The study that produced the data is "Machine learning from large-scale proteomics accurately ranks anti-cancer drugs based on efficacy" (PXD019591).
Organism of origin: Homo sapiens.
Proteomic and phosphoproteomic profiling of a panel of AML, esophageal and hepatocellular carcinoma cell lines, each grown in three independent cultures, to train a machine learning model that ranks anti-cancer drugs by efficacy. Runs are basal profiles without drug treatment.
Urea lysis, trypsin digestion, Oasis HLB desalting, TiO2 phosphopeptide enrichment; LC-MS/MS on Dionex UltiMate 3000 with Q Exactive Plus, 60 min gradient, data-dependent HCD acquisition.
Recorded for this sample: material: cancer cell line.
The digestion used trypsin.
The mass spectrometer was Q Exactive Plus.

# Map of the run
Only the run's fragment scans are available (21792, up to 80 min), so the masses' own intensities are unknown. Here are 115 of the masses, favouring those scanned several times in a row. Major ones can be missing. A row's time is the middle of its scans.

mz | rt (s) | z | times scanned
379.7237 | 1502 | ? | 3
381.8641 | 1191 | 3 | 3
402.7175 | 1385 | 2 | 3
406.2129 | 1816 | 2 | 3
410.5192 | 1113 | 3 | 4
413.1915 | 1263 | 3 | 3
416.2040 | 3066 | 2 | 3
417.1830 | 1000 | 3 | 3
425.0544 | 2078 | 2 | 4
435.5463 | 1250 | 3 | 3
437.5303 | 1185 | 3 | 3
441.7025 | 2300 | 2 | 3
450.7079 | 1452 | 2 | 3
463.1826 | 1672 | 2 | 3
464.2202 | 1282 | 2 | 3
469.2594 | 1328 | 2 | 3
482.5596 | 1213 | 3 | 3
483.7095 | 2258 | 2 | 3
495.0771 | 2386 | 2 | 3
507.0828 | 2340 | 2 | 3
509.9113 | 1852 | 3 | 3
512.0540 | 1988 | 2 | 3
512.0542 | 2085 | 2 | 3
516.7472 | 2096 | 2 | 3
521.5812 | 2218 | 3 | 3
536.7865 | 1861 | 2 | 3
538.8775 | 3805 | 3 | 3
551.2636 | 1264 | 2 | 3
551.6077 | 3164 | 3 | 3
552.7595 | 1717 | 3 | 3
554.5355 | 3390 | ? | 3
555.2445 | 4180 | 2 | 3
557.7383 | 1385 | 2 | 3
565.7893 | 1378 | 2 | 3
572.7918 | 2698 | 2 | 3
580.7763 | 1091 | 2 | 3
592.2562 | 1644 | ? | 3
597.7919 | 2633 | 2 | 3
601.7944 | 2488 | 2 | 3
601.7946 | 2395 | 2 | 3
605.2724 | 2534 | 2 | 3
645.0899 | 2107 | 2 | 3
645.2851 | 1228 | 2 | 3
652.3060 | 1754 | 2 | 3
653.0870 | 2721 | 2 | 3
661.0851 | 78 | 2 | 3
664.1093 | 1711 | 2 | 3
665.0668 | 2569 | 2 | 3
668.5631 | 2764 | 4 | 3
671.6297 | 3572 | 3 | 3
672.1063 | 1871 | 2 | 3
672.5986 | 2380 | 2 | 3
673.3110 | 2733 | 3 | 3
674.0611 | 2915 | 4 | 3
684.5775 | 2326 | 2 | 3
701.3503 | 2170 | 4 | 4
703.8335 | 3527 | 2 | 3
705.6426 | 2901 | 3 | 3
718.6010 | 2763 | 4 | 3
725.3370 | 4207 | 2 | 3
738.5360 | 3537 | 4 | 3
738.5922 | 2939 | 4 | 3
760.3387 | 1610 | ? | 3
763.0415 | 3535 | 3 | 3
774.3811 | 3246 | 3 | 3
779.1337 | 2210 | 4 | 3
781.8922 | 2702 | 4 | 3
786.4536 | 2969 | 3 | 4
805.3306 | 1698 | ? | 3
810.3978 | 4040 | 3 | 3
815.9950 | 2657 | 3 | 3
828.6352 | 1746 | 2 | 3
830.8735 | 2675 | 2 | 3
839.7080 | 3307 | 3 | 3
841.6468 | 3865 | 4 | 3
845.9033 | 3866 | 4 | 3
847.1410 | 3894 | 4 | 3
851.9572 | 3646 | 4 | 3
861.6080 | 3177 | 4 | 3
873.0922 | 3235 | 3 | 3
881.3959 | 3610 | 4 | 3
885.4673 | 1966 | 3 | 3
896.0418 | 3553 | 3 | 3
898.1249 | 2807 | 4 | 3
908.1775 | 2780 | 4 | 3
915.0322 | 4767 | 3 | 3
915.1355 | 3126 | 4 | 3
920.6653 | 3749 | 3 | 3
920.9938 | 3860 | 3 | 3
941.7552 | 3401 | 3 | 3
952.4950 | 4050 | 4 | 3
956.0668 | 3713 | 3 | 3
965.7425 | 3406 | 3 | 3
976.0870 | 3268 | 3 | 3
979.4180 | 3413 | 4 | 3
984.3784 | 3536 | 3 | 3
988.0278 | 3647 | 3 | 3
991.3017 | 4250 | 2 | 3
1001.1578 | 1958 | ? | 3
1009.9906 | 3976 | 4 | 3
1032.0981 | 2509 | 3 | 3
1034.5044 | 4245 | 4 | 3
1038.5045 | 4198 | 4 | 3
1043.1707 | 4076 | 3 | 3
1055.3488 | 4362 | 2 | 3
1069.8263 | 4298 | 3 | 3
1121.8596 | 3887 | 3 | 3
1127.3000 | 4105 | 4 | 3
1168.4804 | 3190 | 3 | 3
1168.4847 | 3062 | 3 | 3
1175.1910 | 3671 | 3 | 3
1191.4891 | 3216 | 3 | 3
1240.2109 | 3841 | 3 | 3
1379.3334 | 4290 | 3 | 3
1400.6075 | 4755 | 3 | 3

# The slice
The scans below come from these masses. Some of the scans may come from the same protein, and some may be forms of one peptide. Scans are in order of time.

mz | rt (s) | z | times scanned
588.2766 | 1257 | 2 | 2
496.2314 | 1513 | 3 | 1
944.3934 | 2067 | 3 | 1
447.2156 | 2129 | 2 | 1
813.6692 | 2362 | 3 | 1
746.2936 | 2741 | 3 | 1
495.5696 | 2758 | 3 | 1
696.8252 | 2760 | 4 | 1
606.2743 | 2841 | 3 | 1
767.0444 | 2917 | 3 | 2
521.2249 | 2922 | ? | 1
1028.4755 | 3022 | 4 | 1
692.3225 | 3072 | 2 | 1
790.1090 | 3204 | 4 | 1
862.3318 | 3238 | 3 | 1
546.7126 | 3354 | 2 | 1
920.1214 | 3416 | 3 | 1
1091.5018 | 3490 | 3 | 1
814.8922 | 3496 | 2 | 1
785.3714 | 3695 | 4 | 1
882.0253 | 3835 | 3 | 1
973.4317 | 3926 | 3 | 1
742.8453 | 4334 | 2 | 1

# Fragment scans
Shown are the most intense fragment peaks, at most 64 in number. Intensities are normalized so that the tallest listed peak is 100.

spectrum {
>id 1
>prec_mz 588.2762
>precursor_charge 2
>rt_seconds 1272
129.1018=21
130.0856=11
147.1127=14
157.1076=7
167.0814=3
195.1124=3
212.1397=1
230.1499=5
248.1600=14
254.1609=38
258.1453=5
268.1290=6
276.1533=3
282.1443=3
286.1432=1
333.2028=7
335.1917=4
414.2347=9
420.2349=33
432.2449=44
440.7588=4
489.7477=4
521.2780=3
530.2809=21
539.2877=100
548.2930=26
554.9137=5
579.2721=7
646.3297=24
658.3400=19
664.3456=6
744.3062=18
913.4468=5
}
Call: RPPS(+79.97)PEPSTK
Posterior probability: 99%
Interpreted peaks: y(1)-H2O at 129.1018, y(1)-NH3 at 130.0856, y(1) at 147.1127, int. PP at 195.1124, y(2)-H2O at 230.1499, y(2) at 248.1600, b(2) at 254.1609, b(3)-H2O at 333.2028, y(3) at 335.1917, y(4)-H2O at 414.2347, b(4)-H3PO4 at 420.2349, y(4) at 432.2449, p-H3PO4 2+ at 539.2877, p-H2O 2+ at 579.2721, b(6)-H3PO4 at 646.3297, y(6) at 658.3400, b(6) at 744.3062

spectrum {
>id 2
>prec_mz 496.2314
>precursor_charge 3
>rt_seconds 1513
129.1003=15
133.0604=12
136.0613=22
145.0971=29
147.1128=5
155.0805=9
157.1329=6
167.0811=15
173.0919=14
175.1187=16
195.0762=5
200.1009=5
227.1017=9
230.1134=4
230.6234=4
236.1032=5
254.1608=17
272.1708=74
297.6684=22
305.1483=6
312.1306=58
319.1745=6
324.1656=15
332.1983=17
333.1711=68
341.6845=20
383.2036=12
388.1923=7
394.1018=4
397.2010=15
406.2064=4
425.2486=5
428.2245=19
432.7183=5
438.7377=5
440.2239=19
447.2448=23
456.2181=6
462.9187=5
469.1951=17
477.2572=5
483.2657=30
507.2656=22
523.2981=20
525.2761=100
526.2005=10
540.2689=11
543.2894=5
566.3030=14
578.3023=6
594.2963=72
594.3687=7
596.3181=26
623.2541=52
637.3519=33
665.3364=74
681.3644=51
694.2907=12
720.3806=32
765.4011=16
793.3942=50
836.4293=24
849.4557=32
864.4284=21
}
Call: RPEGPGAQAPSS(+79.97)PR
Posterior probability: 95%
Interpreted peaks: int. GP at 155.0805, y(1) at 175.1187, int. AQ at 200.1009, int. PE at 227.1017, b(2) at 254.1608, y(2) at 272.1708, y(5) 2+ at 312.1306, b(7)-H2O 2+ at 324.1656, b(7) 2+ at 333.1711, b(3) at 383.2036, b(8)-H2O 2+ at 388.1923, b(8) 2+ at 397.2010, y(4)-H3PO4 at 428.2245, b(9) 2+ at 432.7183, b(4) at 440.2239, y(5)-H3PO4 at 525.2761, y(4) at 526.2005, a(6) at 566.3030, b(6) at 594.2963, y(6)-H3PO4 at 596.3181, y(5) at 623.2541, b(7) at 665.3364, y(6) at 694.2907, a(8) at 765.4011, b(8) at 793.3942, b(9) at 864.4284

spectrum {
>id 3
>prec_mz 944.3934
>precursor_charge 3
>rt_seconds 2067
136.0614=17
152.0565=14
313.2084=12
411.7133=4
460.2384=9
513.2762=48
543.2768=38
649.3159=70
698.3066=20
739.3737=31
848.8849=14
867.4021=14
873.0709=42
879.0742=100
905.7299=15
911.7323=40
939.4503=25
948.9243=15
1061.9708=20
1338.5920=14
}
Call: RREEGPPPPS(+79.97)PDGASS(+79.97)DAEPEPPSGR
Posterior probability: 50%
Not ruled out: RREEGPPPPS(+79.97)PDGAS(+79.97)SDAEPEPPSGR (confidence 40%)
Positional isomers that this scan does not fully resolve.
Interpreted peaks under the best match: b(2) at 313.2084, b(7) 2+ at 411.7133, b(8) 2+ at 460.2384, y(5) at 513.2762, b(10)-H3PO4 2+ at 543.2768, b(12)-H3PO4 2+ at 649.3159, b(12) 2+ at 698.3066, y(7) at 739.3737, p-H3PO4 3+ at 911.7323, y(9) at 939.4503, y(14)-H3PO4 at 1338.5920

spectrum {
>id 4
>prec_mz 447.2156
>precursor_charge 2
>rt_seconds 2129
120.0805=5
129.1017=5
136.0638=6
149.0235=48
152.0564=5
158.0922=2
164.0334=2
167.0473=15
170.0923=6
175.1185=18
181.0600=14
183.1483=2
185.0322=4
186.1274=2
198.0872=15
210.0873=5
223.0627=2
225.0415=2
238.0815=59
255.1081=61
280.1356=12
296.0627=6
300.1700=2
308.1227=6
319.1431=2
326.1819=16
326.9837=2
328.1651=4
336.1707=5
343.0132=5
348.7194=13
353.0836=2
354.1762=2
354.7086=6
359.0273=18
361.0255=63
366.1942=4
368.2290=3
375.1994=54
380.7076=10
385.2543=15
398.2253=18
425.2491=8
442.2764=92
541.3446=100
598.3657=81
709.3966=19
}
Call: S(+79.97)QGVGPIR
Posterior probability: 99%
Interpreted peaks: y(1)-NH3 at 158.0922, y(1) at 175.1185, b(2)-H3PO4 at 198.0872, b(3)-H3PO4 at 255.1081, b(2) at 296.0627, b(3) at 353.0836, b(4)-H3PO4 at 354.1762, y(3)-NH3 at 368.2290, y(3) at 385.2543, p-H3PO4 2+ at 398.2253, y(4)-NH3 at 425.2491, y(4) at 442.2764, y(5) at 541.3446, y(6) at 598.3657, y(7)-NH3 at 709.3966

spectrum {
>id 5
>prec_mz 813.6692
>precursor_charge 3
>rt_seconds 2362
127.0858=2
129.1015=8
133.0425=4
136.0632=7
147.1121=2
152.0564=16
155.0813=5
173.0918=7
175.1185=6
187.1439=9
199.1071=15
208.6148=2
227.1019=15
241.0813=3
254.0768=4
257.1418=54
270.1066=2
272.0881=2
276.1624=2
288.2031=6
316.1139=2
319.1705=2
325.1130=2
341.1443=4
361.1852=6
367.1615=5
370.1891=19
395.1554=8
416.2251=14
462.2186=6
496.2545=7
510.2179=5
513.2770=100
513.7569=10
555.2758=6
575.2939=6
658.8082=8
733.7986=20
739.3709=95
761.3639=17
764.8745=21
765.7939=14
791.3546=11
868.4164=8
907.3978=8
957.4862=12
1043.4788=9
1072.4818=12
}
Call: EEGPPPPSPDGASS(+79.97)DAEPEPPSGR
Posterior probability: 45%
Not ruled out: EEGPPPPSPDGAS(+79.97)SDAEPEPPSGR (confidence 35%); EEGPPPPS(+79.97)PDGASSDAEPEPPSGR (confidence 10%)
Positional isomers that this scan does not fully resolve.
Interpreted peaks under the best match: int. GP-CO at 127.0858, int. GP at 155.0813, y(1) at 175.1185, int. EP-CO at 199.1071, y(4) 2+ at 208.6148, int. EP at 227.1019, b(2)-H2O at 241.0813, y(5) 2+ at 257.1418, int. PDG at 270.1066, b(3) at 316.1139, y(3) at 319.1705, int. PDGA at 341.1443, y(7)-H2O 2+ at 361.1852, y(7) 2+ at 370.1891, b(4)-H2O at 395.1554, y(4) at 416.2251, y(5)-NH3 at 496.2545, b(5) at 510.2179, y(5) at 513.2770, y(7) at 739.3709, b(8) at 791.3546, y(8) at 868.4164

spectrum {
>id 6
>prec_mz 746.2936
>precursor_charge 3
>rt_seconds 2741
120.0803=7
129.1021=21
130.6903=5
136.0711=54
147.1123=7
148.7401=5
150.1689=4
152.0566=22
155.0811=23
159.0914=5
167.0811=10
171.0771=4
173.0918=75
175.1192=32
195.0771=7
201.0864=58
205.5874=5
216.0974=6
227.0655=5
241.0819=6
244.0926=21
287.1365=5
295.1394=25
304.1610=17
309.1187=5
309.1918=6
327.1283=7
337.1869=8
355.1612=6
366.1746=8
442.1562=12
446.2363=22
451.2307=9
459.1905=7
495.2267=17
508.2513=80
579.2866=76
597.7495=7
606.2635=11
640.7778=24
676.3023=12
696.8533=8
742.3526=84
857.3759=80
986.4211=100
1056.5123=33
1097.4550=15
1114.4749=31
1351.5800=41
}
Call: AEENTDQAS(+79.97)PQEDYAGFER
Posterior probability: 99%
Interpreted peaks: immonium F at 120.0803, a(2) at 173.0918, y(1) at 175.1192, b(2) at 201.0864, int. NT at 216.0974, int. EN at 244.0926, y(2)-NH3 at 287.1365, y(2) at 304.1610, int. PQE at 355.1612, y(3) at 451.2307, y(4) at 508.2513, y(5) at 579.2866, y(10)-NH3 2+ at 597.7495, y(10) 2+ at 606.2635, y(11)-H3PO4 2+ at 640.7778, y(12)-H3PO4 2+ at 676.3023, y(6) at 742.3526, y(7) at 857.3759, y(8) at 986.4211, y(9)-NH3 at 1097.4550, y(9) at 1114.4749, y(12)-H3PO4 at 1351.5800

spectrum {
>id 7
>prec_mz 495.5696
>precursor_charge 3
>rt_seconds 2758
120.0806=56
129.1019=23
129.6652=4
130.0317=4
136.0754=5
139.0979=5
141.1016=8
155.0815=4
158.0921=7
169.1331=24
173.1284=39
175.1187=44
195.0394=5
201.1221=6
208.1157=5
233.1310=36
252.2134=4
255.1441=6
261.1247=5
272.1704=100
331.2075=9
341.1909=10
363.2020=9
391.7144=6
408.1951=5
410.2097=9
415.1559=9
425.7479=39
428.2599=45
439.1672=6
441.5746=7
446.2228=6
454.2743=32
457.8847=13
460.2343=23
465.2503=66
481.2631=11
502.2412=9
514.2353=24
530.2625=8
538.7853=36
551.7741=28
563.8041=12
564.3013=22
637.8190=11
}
Call: M(+15.99)IFEGPNKLS(+79.97)PR
Posterior probability: 99%
Interpreted peaks: immonium F at 120.0806, int. GP at 155.0815, y(1)-NH3 at 158.0921, y(1) at 175.1187, a(2) at 233.1310, y(2)-NH3 at 255.1441, b(2) at 261.1247, y(2) at 272.1704, y(3)-H3PO4 at 341.1909, b(3) at 408.1951, y(8)-H3PO4 2+ at 425.7479, y(3) at 439.1672, y(7) 2+ at 446.2228, y(4)-H3PO4 at 454.2743, y(10)-H3PO4 2+ at 563.8041

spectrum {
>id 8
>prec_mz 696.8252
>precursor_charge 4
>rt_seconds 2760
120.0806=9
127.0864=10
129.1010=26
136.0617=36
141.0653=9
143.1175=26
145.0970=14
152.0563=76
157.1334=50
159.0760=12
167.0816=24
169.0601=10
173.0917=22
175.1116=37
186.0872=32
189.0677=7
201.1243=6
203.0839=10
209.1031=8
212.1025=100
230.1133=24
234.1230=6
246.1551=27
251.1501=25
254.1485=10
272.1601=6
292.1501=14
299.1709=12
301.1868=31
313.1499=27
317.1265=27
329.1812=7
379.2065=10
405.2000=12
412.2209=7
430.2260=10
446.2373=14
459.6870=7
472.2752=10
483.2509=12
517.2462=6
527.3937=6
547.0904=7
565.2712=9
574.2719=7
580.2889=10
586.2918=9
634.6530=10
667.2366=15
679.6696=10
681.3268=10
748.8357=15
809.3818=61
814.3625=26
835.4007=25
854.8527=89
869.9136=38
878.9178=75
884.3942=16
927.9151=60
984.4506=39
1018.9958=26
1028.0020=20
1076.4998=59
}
Call: ASAVTAMGQLSSQGLHAPTS(+79.97)PEHAEAR
Posterior probability: 80%
Not ruled out: ASAVTAMGQLSSQGLHAPT(+79.97)SPEHAEAR (confidence 20%)
Positional isomers that this scan does not fully resolve.
Interpreted peaks under the best match: b(2)-H2O at 141.0653, int. TA-CO at 145.0970, b(2) at 159.0760, int. TA at 173.0917, int. GQ at 186.0872, int. MG at 189.0677, int. VT at 201.1243, int. AM at 203.0839, int. HA at 209.1031, b(3)-H2O at 212.1025, b(3) at 230.1133, y(2) at 246.1551, int. LH at 251.1501, int. AVT-H2O at 254.1485, int. AVT at 272.1601, y(5) 2+ at 292.1501, int. GQL at 299.1709, a(4) at 301.1868, int. MGQ at 317.1265, b(4) at 329.1812, int. GLHA at 379.2065, y(7) 2+ at 405.2000, b(5)-H2O at 412.2209, b(5) at 430.2260, y(4) at 446.2373, b(6)-H2O at 483.2509, y(11)-H3PO4 2+ at 574.2719, y(7) at 809.3818, y(16)-H3PO4 2+ at 835.4007, y(17)-H3PO4 2+ at 878.9178, y(16) 2+ at 884.3942, y(17) 2+ at 927.9151, y(18) 2+ at 984.4506, y(20)-H3PO4 2+ at 1028.0020, y(10)-H3PO4 at 1076.4998

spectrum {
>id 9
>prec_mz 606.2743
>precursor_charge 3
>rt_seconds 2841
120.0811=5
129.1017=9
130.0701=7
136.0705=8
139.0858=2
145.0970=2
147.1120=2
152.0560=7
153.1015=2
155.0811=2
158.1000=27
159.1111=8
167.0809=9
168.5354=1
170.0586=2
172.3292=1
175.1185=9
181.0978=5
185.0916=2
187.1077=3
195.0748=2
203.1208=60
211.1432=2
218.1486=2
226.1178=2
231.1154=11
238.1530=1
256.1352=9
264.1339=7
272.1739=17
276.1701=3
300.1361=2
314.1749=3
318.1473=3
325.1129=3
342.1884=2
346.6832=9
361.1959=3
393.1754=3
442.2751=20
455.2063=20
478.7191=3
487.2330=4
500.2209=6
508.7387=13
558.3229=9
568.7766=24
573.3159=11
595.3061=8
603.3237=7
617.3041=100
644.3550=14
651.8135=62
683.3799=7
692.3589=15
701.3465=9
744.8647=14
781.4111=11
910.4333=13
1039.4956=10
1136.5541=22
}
Call: MVSVS(+79.97)PPEEHAMPIGR
Posterior probability: 99%
Interpreted peaks: int. VS-CO at 159.1111, y(1) at 175.1185, int. VS at 187.1077, a(2) at 203.1208, int. PI at 211.1432, b(2) at 231.1154, b(3)-H2O at 300.1361, b(3) at 318.1473, y(4) at 442.2751, y(10) 2+ at 568.7766, y(5) at 573.3159, y(11) 2+ at 617.3041, y(6) at 644.3550, y(12)-H3PO4 2+ at 651.8135, y(13)-H3PO4 2+ at 701.3465, y(14)-H3PO4 2+ at 744.8647, y(7) at 781.4111, y(9) at 1039.4956, y(10) at 1136.5541

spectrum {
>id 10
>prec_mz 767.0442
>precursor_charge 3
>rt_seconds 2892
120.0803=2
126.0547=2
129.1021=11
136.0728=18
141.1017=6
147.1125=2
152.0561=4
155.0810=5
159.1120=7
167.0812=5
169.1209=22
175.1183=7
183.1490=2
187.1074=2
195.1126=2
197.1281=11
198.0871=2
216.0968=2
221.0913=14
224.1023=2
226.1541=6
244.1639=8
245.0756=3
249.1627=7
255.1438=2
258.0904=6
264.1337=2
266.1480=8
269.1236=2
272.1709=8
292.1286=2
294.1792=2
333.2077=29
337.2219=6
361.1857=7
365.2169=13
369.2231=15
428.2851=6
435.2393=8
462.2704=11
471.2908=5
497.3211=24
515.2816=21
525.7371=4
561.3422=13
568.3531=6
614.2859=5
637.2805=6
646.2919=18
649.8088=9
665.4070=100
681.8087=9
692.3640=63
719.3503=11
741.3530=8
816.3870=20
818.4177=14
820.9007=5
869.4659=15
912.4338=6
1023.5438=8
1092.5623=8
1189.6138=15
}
Call: VPPAPVPC(+57.02)PPPS(+79.97)PGPSAVPSSPK
Posterior probability: 99%
Interpreted peaks: y(1)-H2O at 129.1021, y(1) at 147.1125, b(2) at 197.1281, y(2)-H2O at 226.1541, y(2) at 244.1639, int. PPA at 266.1480, b(3) at 294.1792, a(4) at 337.2219, b(4) at 365.2169, y(9) 2+ at 435.2393, b(5) at 462.2704, y(5) at 515.2816, b(6) at 561.3422, y(15)-H3PO4 2+ at 692.3640, y(15) 2+ at 741.3530, b(8) at 818.4177, y(17)-H3PO4 2+ at 820.9007, y(9) at 869.4659, y(11) at 1023.5438, y(12)-H3PO4 at 1092.5623, y(13)-H3PO4 at 1189.6138

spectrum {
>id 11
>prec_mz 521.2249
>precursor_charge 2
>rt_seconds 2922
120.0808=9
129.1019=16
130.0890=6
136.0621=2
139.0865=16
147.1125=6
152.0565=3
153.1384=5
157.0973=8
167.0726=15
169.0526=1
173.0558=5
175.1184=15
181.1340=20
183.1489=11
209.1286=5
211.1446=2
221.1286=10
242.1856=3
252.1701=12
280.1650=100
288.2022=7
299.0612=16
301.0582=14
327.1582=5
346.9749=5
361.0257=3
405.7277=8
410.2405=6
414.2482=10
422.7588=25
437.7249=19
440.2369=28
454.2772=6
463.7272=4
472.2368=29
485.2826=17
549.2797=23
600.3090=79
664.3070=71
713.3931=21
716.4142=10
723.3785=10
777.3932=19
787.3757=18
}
Call: S(+79.97)PLDNM(+15.99)IR
Posterior probability: 99%
Interpreted peaks: y(1) at 175.1184, b(3)-H3PO4 at 280.1650, y(2) at 288.2022, y(7)-CH4SO 2+ at 405.7277, y(7) 2+ at 437.7249, p-H3PO4 2+ at 472.2368, y(4)-CH4SO at 485.2826, y(4) at 549.2797, y(5)-CH4SO at 600.3090, y(5) at 664.3070, y(6)-CH4SO at 713.3931, y(6) at 777.3932

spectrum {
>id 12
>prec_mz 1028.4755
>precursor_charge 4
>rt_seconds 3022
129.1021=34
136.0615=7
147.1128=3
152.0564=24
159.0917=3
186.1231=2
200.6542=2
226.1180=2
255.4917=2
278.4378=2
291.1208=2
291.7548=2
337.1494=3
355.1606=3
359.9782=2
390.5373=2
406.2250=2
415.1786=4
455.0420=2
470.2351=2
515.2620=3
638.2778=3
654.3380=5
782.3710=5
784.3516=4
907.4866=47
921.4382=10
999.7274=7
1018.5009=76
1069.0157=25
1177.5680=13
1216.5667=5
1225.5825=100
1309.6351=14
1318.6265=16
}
Call: EDKPEGQSPVKAEWPS(+79.97)ETPVLC(+57.02)QQ(+0.98)C(+57.02)GGKPGVTFTSAK
Posterior probability: 45%
Not ruled out: EDKPEGQSPVKAEWPS(+79.97)ETPVLC(+57.02)Q(+0.98)QC(+57.02)GGKPGVTFTSAK (confidence 40%)
Interpreted peaks under the best match: y(1)-H2O at 129.1021, y(1) at 147.1128, immonium W at 159.0917, int. GK at 186.1231, b(3)-H2O at 355.1606, y(4) at 406.2250, int. KAEW at 515.2620, b(6)-H2O at 638.2778, y(6) at 654.3380, b(14)-H2O 2+ at 782.3710, b(7) at 784.3516, y(9) at 907.4866, y(19) 2+ at 1018.5009, y(20) 2+ at 1069.0157, b(11)-H2O at 1177.5680, y(23)-H3PO4 2+ at 1216.5667, y(13) at 1309.6351

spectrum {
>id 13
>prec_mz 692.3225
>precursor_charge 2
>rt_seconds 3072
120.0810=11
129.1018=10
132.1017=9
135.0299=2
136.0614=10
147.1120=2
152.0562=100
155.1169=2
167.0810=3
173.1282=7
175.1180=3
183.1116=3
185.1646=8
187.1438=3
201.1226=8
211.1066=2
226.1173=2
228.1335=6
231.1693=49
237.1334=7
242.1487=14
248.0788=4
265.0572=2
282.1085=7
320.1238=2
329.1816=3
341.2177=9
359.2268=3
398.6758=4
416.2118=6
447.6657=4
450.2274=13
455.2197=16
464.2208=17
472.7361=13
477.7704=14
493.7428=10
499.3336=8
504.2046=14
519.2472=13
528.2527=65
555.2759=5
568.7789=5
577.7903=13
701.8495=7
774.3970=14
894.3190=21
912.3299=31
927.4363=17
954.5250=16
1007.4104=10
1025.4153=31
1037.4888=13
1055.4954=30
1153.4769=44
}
Call: S(+79.97)PDKTESSLQVI
Posterior probability: 98%
Interpreted peaks: y(1) at 132.1017, b(2)-H3PO4 at 167.0810, int. SL-CO at 173.1282, int. SL-H2O at 183.1116, int. SL at 201.1226, int. QV at 228.1335, y(2) at 231.1693, int. LQ at 242.1487, b(2) at 265.0572, b(3)-H3PO4 at 282.1085, int. SLQ at 329.1816, y(3)-H2O at 341.2177, y(3) at 359.2268, int. SSLQ at 416.2118, b(8)-H2O 2+ at 447.6657, b(9)-H3PO4 2+ at 464.2208, b(9)-H2O 2+ at 504.2046, b(10)-H3PO4 2+ at 528.2527, b(11)-H3PO4 2+ at 577.7903, b(8)-H2O at 894.3190, b(8) at 912.3299, b(9)-H3PO4 at 927.4363, b(9)-H2O at 1007.4104, b(9) at 1025.4153, b(10)-H3PO4 at 1055.4954, b(10) at 1153.4769

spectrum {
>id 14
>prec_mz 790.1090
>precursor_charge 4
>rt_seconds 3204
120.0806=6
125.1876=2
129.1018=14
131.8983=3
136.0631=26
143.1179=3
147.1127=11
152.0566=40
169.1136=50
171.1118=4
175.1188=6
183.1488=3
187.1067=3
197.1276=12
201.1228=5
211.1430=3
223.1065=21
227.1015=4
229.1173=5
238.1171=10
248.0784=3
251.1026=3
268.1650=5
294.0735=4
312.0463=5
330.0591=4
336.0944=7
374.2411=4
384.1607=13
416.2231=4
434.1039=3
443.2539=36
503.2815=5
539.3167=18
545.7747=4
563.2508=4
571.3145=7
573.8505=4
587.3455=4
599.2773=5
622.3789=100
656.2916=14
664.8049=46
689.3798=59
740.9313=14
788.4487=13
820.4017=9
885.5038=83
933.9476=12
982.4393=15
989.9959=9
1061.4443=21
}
Call: VKEEHLDVAS(+79.97)PDKAS(+79.97)S(+79.97)PELPVSVENIK
Posterior probability: 55%
Interpreted peaks: y(1)-H2O at 129.1018, y(1) at 147.1127, b(2)-NH3 at 211.1430, int. AS(+79.97)P at 336.0944, y(3) at 374.2411, y(8) 2+ at 443.2539, y(4) at 503.2815, b(10)-H3PO4 2+ at 545.7747, y(6) at 689.3798, y(7) at 788.4487, y(8) at 885.5038

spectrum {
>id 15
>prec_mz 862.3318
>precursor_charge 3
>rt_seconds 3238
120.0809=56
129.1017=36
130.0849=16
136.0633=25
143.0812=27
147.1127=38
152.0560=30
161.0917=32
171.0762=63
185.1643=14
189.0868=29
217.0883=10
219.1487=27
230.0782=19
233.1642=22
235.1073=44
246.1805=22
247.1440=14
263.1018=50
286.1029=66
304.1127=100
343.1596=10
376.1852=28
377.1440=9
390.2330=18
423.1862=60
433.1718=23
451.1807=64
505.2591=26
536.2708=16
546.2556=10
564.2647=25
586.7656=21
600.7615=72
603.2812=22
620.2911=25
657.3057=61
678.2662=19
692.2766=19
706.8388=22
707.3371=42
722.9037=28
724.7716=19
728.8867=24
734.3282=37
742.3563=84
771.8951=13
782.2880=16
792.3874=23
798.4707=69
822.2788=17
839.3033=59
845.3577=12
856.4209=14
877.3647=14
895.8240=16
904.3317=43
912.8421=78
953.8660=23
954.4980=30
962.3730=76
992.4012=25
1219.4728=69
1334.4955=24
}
Call: STDFIVFNDNDGS(+79.97)DDENDDKDK
Posterior probability: 99%
Interpreted peaks: immonium F at 120.0809, y(1)-H2O at 129.1017, y(1)-NH3 at 130.0849, y(1) at 147.1127, a(2) at 161.0917, b(2)-H2O at 171.0762, b(2) at 189.0868, int. VF-CO at 219.1487, int. ND at 230.0782, int. DF-CO at 235.1073, int. VF at 247.1440, int. DF at 263.1018, b(3)-H2O at 286.1029, b(3) at 304.1127, int. DFI at 376.1852, int. FND at 377.1440, y(3) at 390.2330, y(7)-H2O 2+ at 423.1862, b(4)-H2O at 433.1718, b(4) at 451.1807, y(4) at 505.2591, a(5) at 536.2708, b(5)-H2O at 546.2556, b(5) at 564.2647, y(5) at 620.2911, y(13)-H3PO4 2+ at 724.7716, y(6) at 734.3282, y(14)-H3PO4 2+ at 782.2880, b(7)-H2O at 792.3874, y(15)-H3PO4 2+ at 839.3033, y(7)-H2O at 845.3577, y(16)-H3PO4 2+ at 912.8421, y(17)-H3PO4 2+ at 962.3730, y(11)-H3PO4 at 1219.4728, y(12)-H3PO4 at 1334.4955

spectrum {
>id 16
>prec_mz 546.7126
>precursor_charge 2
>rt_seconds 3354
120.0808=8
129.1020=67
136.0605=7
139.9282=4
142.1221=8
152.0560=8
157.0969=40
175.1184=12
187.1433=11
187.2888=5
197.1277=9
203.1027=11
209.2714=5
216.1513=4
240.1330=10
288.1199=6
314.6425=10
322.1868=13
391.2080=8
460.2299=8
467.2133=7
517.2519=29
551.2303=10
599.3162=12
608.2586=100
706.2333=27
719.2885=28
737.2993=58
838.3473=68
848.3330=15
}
Call: no reliable match

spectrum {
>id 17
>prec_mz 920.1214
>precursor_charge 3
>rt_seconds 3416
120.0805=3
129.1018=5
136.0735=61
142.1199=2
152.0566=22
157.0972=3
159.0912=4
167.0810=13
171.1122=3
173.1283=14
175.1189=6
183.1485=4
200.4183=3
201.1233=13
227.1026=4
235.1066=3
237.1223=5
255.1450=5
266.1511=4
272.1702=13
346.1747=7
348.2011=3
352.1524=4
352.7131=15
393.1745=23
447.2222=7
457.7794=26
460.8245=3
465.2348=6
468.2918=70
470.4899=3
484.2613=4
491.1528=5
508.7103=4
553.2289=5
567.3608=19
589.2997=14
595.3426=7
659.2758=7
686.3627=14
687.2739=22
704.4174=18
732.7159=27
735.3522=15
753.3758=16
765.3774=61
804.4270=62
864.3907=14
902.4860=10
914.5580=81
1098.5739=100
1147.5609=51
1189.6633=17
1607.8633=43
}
Call: ISYTPPES(+79.97)PVPSYASSTPLHVPVPR
Posterior probability: 90%
Interpreted peaks: immonium Y at 136.0735, a(2) at 173.1283, y(1) at 175.1189, b(2) at 201.1233, int. PE at 227.1026, int. YA at 235.1066, y(2)-NH3 at 255.1450, y(2) at 272.1702, b(3)-H2O at 346.1747, int. PLH at 348.2011, int. SYT at 352.1524, y(6) 2+ at 352.7131, b(4)-H2O at 447.2222, y(8) 2+ at 457.7794, b(4) at 465.2348, y(4) at 468.2918, int. PPES(+79.97) at 491.1528, y(5) at 567.3608, y(11) 2+ at 595.3426, int. PPES(+79.97)PV at 687.2739, y(6) at 704.4174, y(15) 2+ at 804.4270, y(17) 2+ at 902.4860, y(8) at 914.5580, y(21)-H3PO4 2+ at 1098.5739, y(21) 2+ at 1147.5609, y(11) at 1189.6633, y(15) at 1607.8633

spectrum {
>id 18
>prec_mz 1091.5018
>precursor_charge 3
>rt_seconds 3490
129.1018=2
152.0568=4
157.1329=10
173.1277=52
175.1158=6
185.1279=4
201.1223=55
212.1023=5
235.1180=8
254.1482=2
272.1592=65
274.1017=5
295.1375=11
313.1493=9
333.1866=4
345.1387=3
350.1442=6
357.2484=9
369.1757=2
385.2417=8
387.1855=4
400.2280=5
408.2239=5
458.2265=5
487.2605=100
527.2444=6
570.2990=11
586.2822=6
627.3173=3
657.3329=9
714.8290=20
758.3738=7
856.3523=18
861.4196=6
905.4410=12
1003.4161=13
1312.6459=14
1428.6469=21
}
Call: TVAISDAAQLPHDYC(+57.02)TTPGGTLFSTT(+79.97)PGGTR
Posterior probability: 80%
Not ruled out: TVAISDAAQLPHDYC(+57.02)TTPGGTLFS(+79.97)TTPGGTR (confidence 5%)
Positional isomers that this scan does not fully resolve.
Interpreted peaks under the best match: int. AI-CO at 157.1329, a(2) at 173.1277, y(1) at 175.1158, int. AI at 185.1279, b(2) at 201.1223, int. PGG at 212.1023, int. PH at 235.1180, b(3)-H2O at 254.1482, b(3) at 272.1592, int. SDA at 274.1017, int. TPGG at 313.1493, y(3) at 333.1866, int. SDAA at 345.1387, int. PHD at 350.1442, a(4) at 357.2484, b(4) at 385.2417, int. AISD at 387.1855, y(5) at 487.2605, y(6)-H3PO4 at 570.2990, y(14) 2+ at 714.8290, y(8)-H3PO4 at 758.3738, y(8) at 856.3523, y(9)-H3PO4 at 905.4410, y(9) at 1003.4161, y(14) at 1428.6469

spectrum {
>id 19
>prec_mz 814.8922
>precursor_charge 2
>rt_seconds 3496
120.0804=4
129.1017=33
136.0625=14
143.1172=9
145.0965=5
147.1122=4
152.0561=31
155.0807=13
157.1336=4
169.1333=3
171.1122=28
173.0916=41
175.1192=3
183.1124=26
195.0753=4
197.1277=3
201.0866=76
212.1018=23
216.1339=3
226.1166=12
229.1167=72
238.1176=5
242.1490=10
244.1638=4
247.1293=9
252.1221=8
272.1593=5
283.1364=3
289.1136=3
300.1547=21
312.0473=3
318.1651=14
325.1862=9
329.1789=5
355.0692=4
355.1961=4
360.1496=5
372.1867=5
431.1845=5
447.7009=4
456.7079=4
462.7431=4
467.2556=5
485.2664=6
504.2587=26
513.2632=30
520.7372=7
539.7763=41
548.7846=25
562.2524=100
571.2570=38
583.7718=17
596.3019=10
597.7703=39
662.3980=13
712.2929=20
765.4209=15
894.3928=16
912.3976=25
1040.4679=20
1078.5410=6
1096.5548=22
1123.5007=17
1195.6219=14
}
Call: KSSS(+79.97)LESLQTAVAEV
Posterior probability: 55%
Not ruled out: KSS(+79.97)SLESLQTAVAEV (confidence 35%)
Positional isomers that this scan does not fully resolve.
Interpreted peaks under the best match: b(2) at 216.1339, y(2)-H2O at 229.1167, int. AVA at 242.1490, y(2) at 247.1293, int. TAV at 272.1593, y(3)-H2O at 300.1547, y(3) at 318.1651, b(4)-H3PO4 at 372.1867, b(8)-H2O 2+ at 447.7009, b(8) 2+ at 456.7079, b(9) 2+ at 520.7372, b(10)-H2O 2+ at 562.2524, b(10) 2+ at 571.2570, b(11)-H2O 2+ at 597.7703, b(6) at 712.2929, b(8)-H2O at 894.3928, b(9) at 1040.4679, b(10)-H2O at 1123.5007

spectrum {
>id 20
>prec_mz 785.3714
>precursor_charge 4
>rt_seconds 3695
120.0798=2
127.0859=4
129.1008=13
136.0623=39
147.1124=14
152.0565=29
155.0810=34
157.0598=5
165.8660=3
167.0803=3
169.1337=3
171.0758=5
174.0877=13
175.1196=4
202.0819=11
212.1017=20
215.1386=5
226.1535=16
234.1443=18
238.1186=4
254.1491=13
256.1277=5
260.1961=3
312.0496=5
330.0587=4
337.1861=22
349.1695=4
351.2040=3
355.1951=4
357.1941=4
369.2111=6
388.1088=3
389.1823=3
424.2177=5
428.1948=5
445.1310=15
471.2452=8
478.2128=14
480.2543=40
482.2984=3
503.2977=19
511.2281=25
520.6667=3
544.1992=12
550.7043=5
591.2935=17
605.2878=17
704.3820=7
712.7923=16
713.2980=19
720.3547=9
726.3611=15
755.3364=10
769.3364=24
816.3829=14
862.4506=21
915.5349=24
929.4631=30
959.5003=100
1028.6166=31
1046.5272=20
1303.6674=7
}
Call: NSPMAQT(+79.97)PPC(+57.02)HLPNIPGVTSPGTLIEDSK
Posterior probability: 85%
Not ruled out: NS(+79.97)PMAQTPPC(+57.02)HLPNIPGVTSPGTLIEDSK (confidence 5%)
Positional isomers that this scan does not fully resolve.
Interpreted peaks under the best match: y(1)-H2O at 129.1008, y(1) at 147.1124, a(2) at 174.0877, b(2) at 202.0819, y(2) at 234.1443, int. PGT-H2O at 238.1186, int. PGV at 254.1491, int. PGT at 256.1277, y(3) at 349.1695, int. PGVT at 355.1951, int. PGTL at 369.2111, int. PMAQ at 428.1948, y(9)-H2O 2+ at 471.2452, y(4) at 478.2128, y(9) 2+ at 480.2543, int. PGTLI at 482.2984, y(5) at 591.2935, int. PPC(+57.02)HL at 605.2878, y(6) at 704.3820, y(8) at 862.4506, y(9) at 959.5003, y(10) at 1046.5272, y(13) at 1303.6674

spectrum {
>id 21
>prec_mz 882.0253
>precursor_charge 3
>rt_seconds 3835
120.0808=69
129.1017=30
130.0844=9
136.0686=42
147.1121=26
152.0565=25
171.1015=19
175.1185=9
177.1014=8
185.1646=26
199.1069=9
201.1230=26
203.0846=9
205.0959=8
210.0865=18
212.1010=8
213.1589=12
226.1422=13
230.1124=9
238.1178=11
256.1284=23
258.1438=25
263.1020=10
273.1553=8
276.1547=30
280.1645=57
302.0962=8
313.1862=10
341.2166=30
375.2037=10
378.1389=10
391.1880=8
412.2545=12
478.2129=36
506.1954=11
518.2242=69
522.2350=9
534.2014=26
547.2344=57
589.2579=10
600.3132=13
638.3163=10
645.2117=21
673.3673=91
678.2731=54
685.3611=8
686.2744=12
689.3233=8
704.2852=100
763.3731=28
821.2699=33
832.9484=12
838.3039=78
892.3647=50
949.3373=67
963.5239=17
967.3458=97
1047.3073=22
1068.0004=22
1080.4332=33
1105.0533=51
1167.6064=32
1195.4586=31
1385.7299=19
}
Call: VLQAMGYPTGFDADIEC(+57.02)MS(+79.97)SDEK
Posterior probability: 90%
Not ruled out: VLQAMGYPTGFDADIEC(+57.02)MSS(+79.97)DEK (confidence 5%)
Positional isomers that this scan does not fully resolve.
Interpreted peaks under the best match: immonium F at 120.0808, y(1)-H2O at 129.1017, y(1)-NH3 at 130.0844, y(1) at 147.1121, int. GF-CO at 177.1014, a(2) at 185.1646, int. PT at 199.1069, int. AM at 203.0846, int. GF at 205.0959, b(2) at 213.1589, int. PTG-H2O at 238.1178, int. PTG at 256.1284, y(2)-H2O at 258.1438, int. FD at 263.1020, y(2) at 276.1547, int. DAD at 302.0962, int. LQA at 313.1862, b(3) at 341.2166, b(4) at 412.2545, y(4) at 478.2129, int. PTGFD at 518.2242, int. IEC(+57.02)M at 534.2014, y(5)-H3PO4 at 547.2344, int. PTGFDA at 589.2579, b(6) at 600.3132, y(5) at 645.2117, y(6)-H3PO4 at 678.2731, b(7) at 763.3731, y(7)-H3PO4 at 838.3039, y(16)-H3PO4 2+ at 892.3647, y(8)-H3PO4 at 967.3458, y(8)-H2O at 1047.3073, y(9)-H3PO4 at 1080.4332, y(10)-H3PO4 at 1195.4586

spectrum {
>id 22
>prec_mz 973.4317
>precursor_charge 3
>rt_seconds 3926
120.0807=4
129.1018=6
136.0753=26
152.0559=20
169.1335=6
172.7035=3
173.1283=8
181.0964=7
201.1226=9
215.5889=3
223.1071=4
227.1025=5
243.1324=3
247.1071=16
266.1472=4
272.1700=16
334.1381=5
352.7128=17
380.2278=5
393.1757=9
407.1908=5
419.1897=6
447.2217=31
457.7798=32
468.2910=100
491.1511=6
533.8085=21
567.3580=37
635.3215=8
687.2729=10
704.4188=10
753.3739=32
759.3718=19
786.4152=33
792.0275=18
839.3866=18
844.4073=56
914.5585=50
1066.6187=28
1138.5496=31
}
Call: ISYT(+79.97)PPES(+79.97)PVPSYASST(+79.97)PLHVPVPR
Posterior probability: 30%
Not ruled out: ISYT(+79.97)PPES(+79.97)PVPSYAS(+79.97)STPLHVPVPR (confidence 30%); ISYT(+79.97)PPES(+79.97)PVPSYASS(+79.97)TPLHVPVPR (confidence 20%)
Positional isomers that this scan does not fully resolve.
Interpreted peaks under the best match: immonium Y at 136.0753, a(2) at 173.1283, b(2) at 201.1226, int. PE at 227.1025, y(2) at 272.1700, y(6) 2+ at 352.7128, int. PSYA at 419.1897, b(4)-H3PO4 at 447.2217, y(8) 2+ at 457.7798, y(4) at 468.2910, int. PPES(+79.97) at 491.1511, y(5) at 567.3580, y(11) 2+ at 635.3215, int. PPES(+79.97)PV at 687.2729, y(6) at 704.4188, y(15) 2+ at 844.4073, y(8) at 914.5585, y(21)-H3PO4 2+ at 1138.5496

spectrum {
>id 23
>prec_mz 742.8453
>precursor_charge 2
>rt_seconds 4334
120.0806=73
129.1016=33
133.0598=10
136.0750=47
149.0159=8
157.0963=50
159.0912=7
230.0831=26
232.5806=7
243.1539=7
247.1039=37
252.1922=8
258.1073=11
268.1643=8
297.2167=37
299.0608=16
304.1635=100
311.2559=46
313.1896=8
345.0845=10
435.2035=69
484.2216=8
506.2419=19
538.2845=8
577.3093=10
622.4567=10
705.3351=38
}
Call: (+43.01)-LFMAQALQEYNN
Posterior probability: 90%
Interpreted peaks: immonium F at 120.0806, a(1) at 129.1016, y(1) at 133.0598, immonium Y at 136.0750, b(1) at 157.0963, y(2) at 247.1039, int. QE at 258.1073, b(2) at 304.1635, b(3) at 435.2035, b(4) at 506.2419, b(6) at 705.3351

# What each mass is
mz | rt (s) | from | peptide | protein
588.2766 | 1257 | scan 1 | RPPS(+79.97)PEPSTK | SPTBN1
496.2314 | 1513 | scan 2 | RPEGPGAQAPSS(+79.97)PR | TXLNA
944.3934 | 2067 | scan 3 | RREEGPPPPS(+79.97)PDGASS(+79.97)DAEPEPPSGR (site uncertain) | SMC4
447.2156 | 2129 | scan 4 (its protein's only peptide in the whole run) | S(+79.97)QGVGPIR | GOPC (rests on one peptide)
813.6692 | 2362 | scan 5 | EEGPPPPSPDGASS(+79.97)DAEPEPPSGR (site uncertain) | SMC4
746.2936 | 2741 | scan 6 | AEENTDQAS(+79.97)PQEDYAGFER | MDN1
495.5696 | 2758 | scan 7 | M(+15.99)IFEGPNKLS(+79.97)PR | PCF11
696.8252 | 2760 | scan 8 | ASAVTAMGQLSSQGLHAPTS(+79.97)PEHAEAR (site uncertain) | BRAT1
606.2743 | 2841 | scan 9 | MVSVS(+79.97)PPEEHAMPIGR | ETV6
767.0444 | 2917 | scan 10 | VPPAPVPC(+57.02)PPPS(+79.97)PGPSAVPSSPK | BAG3
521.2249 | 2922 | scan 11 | S(+79.97)PLDNM(+15.99)IR | ETV6
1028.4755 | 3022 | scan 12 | EDKPEGQSPVKAEWPS(+79.97)ETPVLC(+57.02)QQ(+0.98)C(+57.02)GGKPGVTFTSAK (uncertain) | UBE2O
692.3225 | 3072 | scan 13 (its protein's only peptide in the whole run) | S(+79.97)PDKTESSLQVI | ZNF292 (rests on one peptide)
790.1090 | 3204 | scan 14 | VKEEHLDVAS(+79.97)PDKAS(+79.97)S(+79.97)PELPVSVENIK (uncertain) | L3MBTL2, if the peptide is right
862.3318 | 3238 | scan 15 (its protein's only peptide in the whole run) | STDFIVFNDNDGS(+79.97)DDENDDKDK | ZNF292 (rests on one peptide)
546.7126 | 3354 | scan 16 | unknown | -
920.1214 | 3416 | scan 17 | ISYTPPES(+79.97)PVPSYASSTPLHVPVPR | ETV6
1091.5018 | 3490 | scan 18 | TVAISDAAQLPHDYC(+57.02)TTPGGTLFSTT(+79.97)PGGTR (site uncertain) | EIF4EBP2
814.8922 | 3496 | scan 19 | KSSS(+79.97)LESLQTAVAEV (site uncertain) | PARD3 (or a close relative)
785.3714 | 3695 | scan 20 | NSPMAQT(+79.97)PPC(+57.02)HLPNIPGVTSPGTLIEDSK (site uncertain) | EIF4EBP2
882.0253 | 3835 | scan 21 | VLQAMGYPTGFDADIEC(+57.02)MS(+79.97)SDEK (site uncertain) | STRBP
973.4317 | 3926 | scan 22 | ISYT(+79.97)PPES(+79.97)PVPSYASST(+79.97)PLHVPVPR (only a guess) | ETV6, if the peptide is right
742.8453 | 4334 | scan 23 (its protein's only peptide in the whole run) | (+43.01)-LFMAQALQEYNN | EIF3H (rests on one peptide)

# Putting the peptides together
- Scans 3 and 5: 2 peptides of Structural maintenance of chromosomes protein 4 (SMC4, Q9NTJ3). These scans cover residues 13-38 of its 1288 residues.
- Scans 9, 11 and 17: 3 peptides of Transcription factor ETV6 (ETV6, P41212). These scans cover residues 15-39, 203-210 and 319-334 of its 452 residues. Scan 22 may belong here too.
- Scans 13 and 15: 2 peptides of Zinc finger protein 292 (ZNF292, O60281). These scans cover residues 642-663 and 2049-2060 of its 2723 residues.
- Scans 18 and 20: 2 peptides of Eukaryotic translation initiation factor 4E-binding protein 2 (EIF4EBP2, Q13542). These scans cover residues 21-51 and 64-92 of its 120 residues.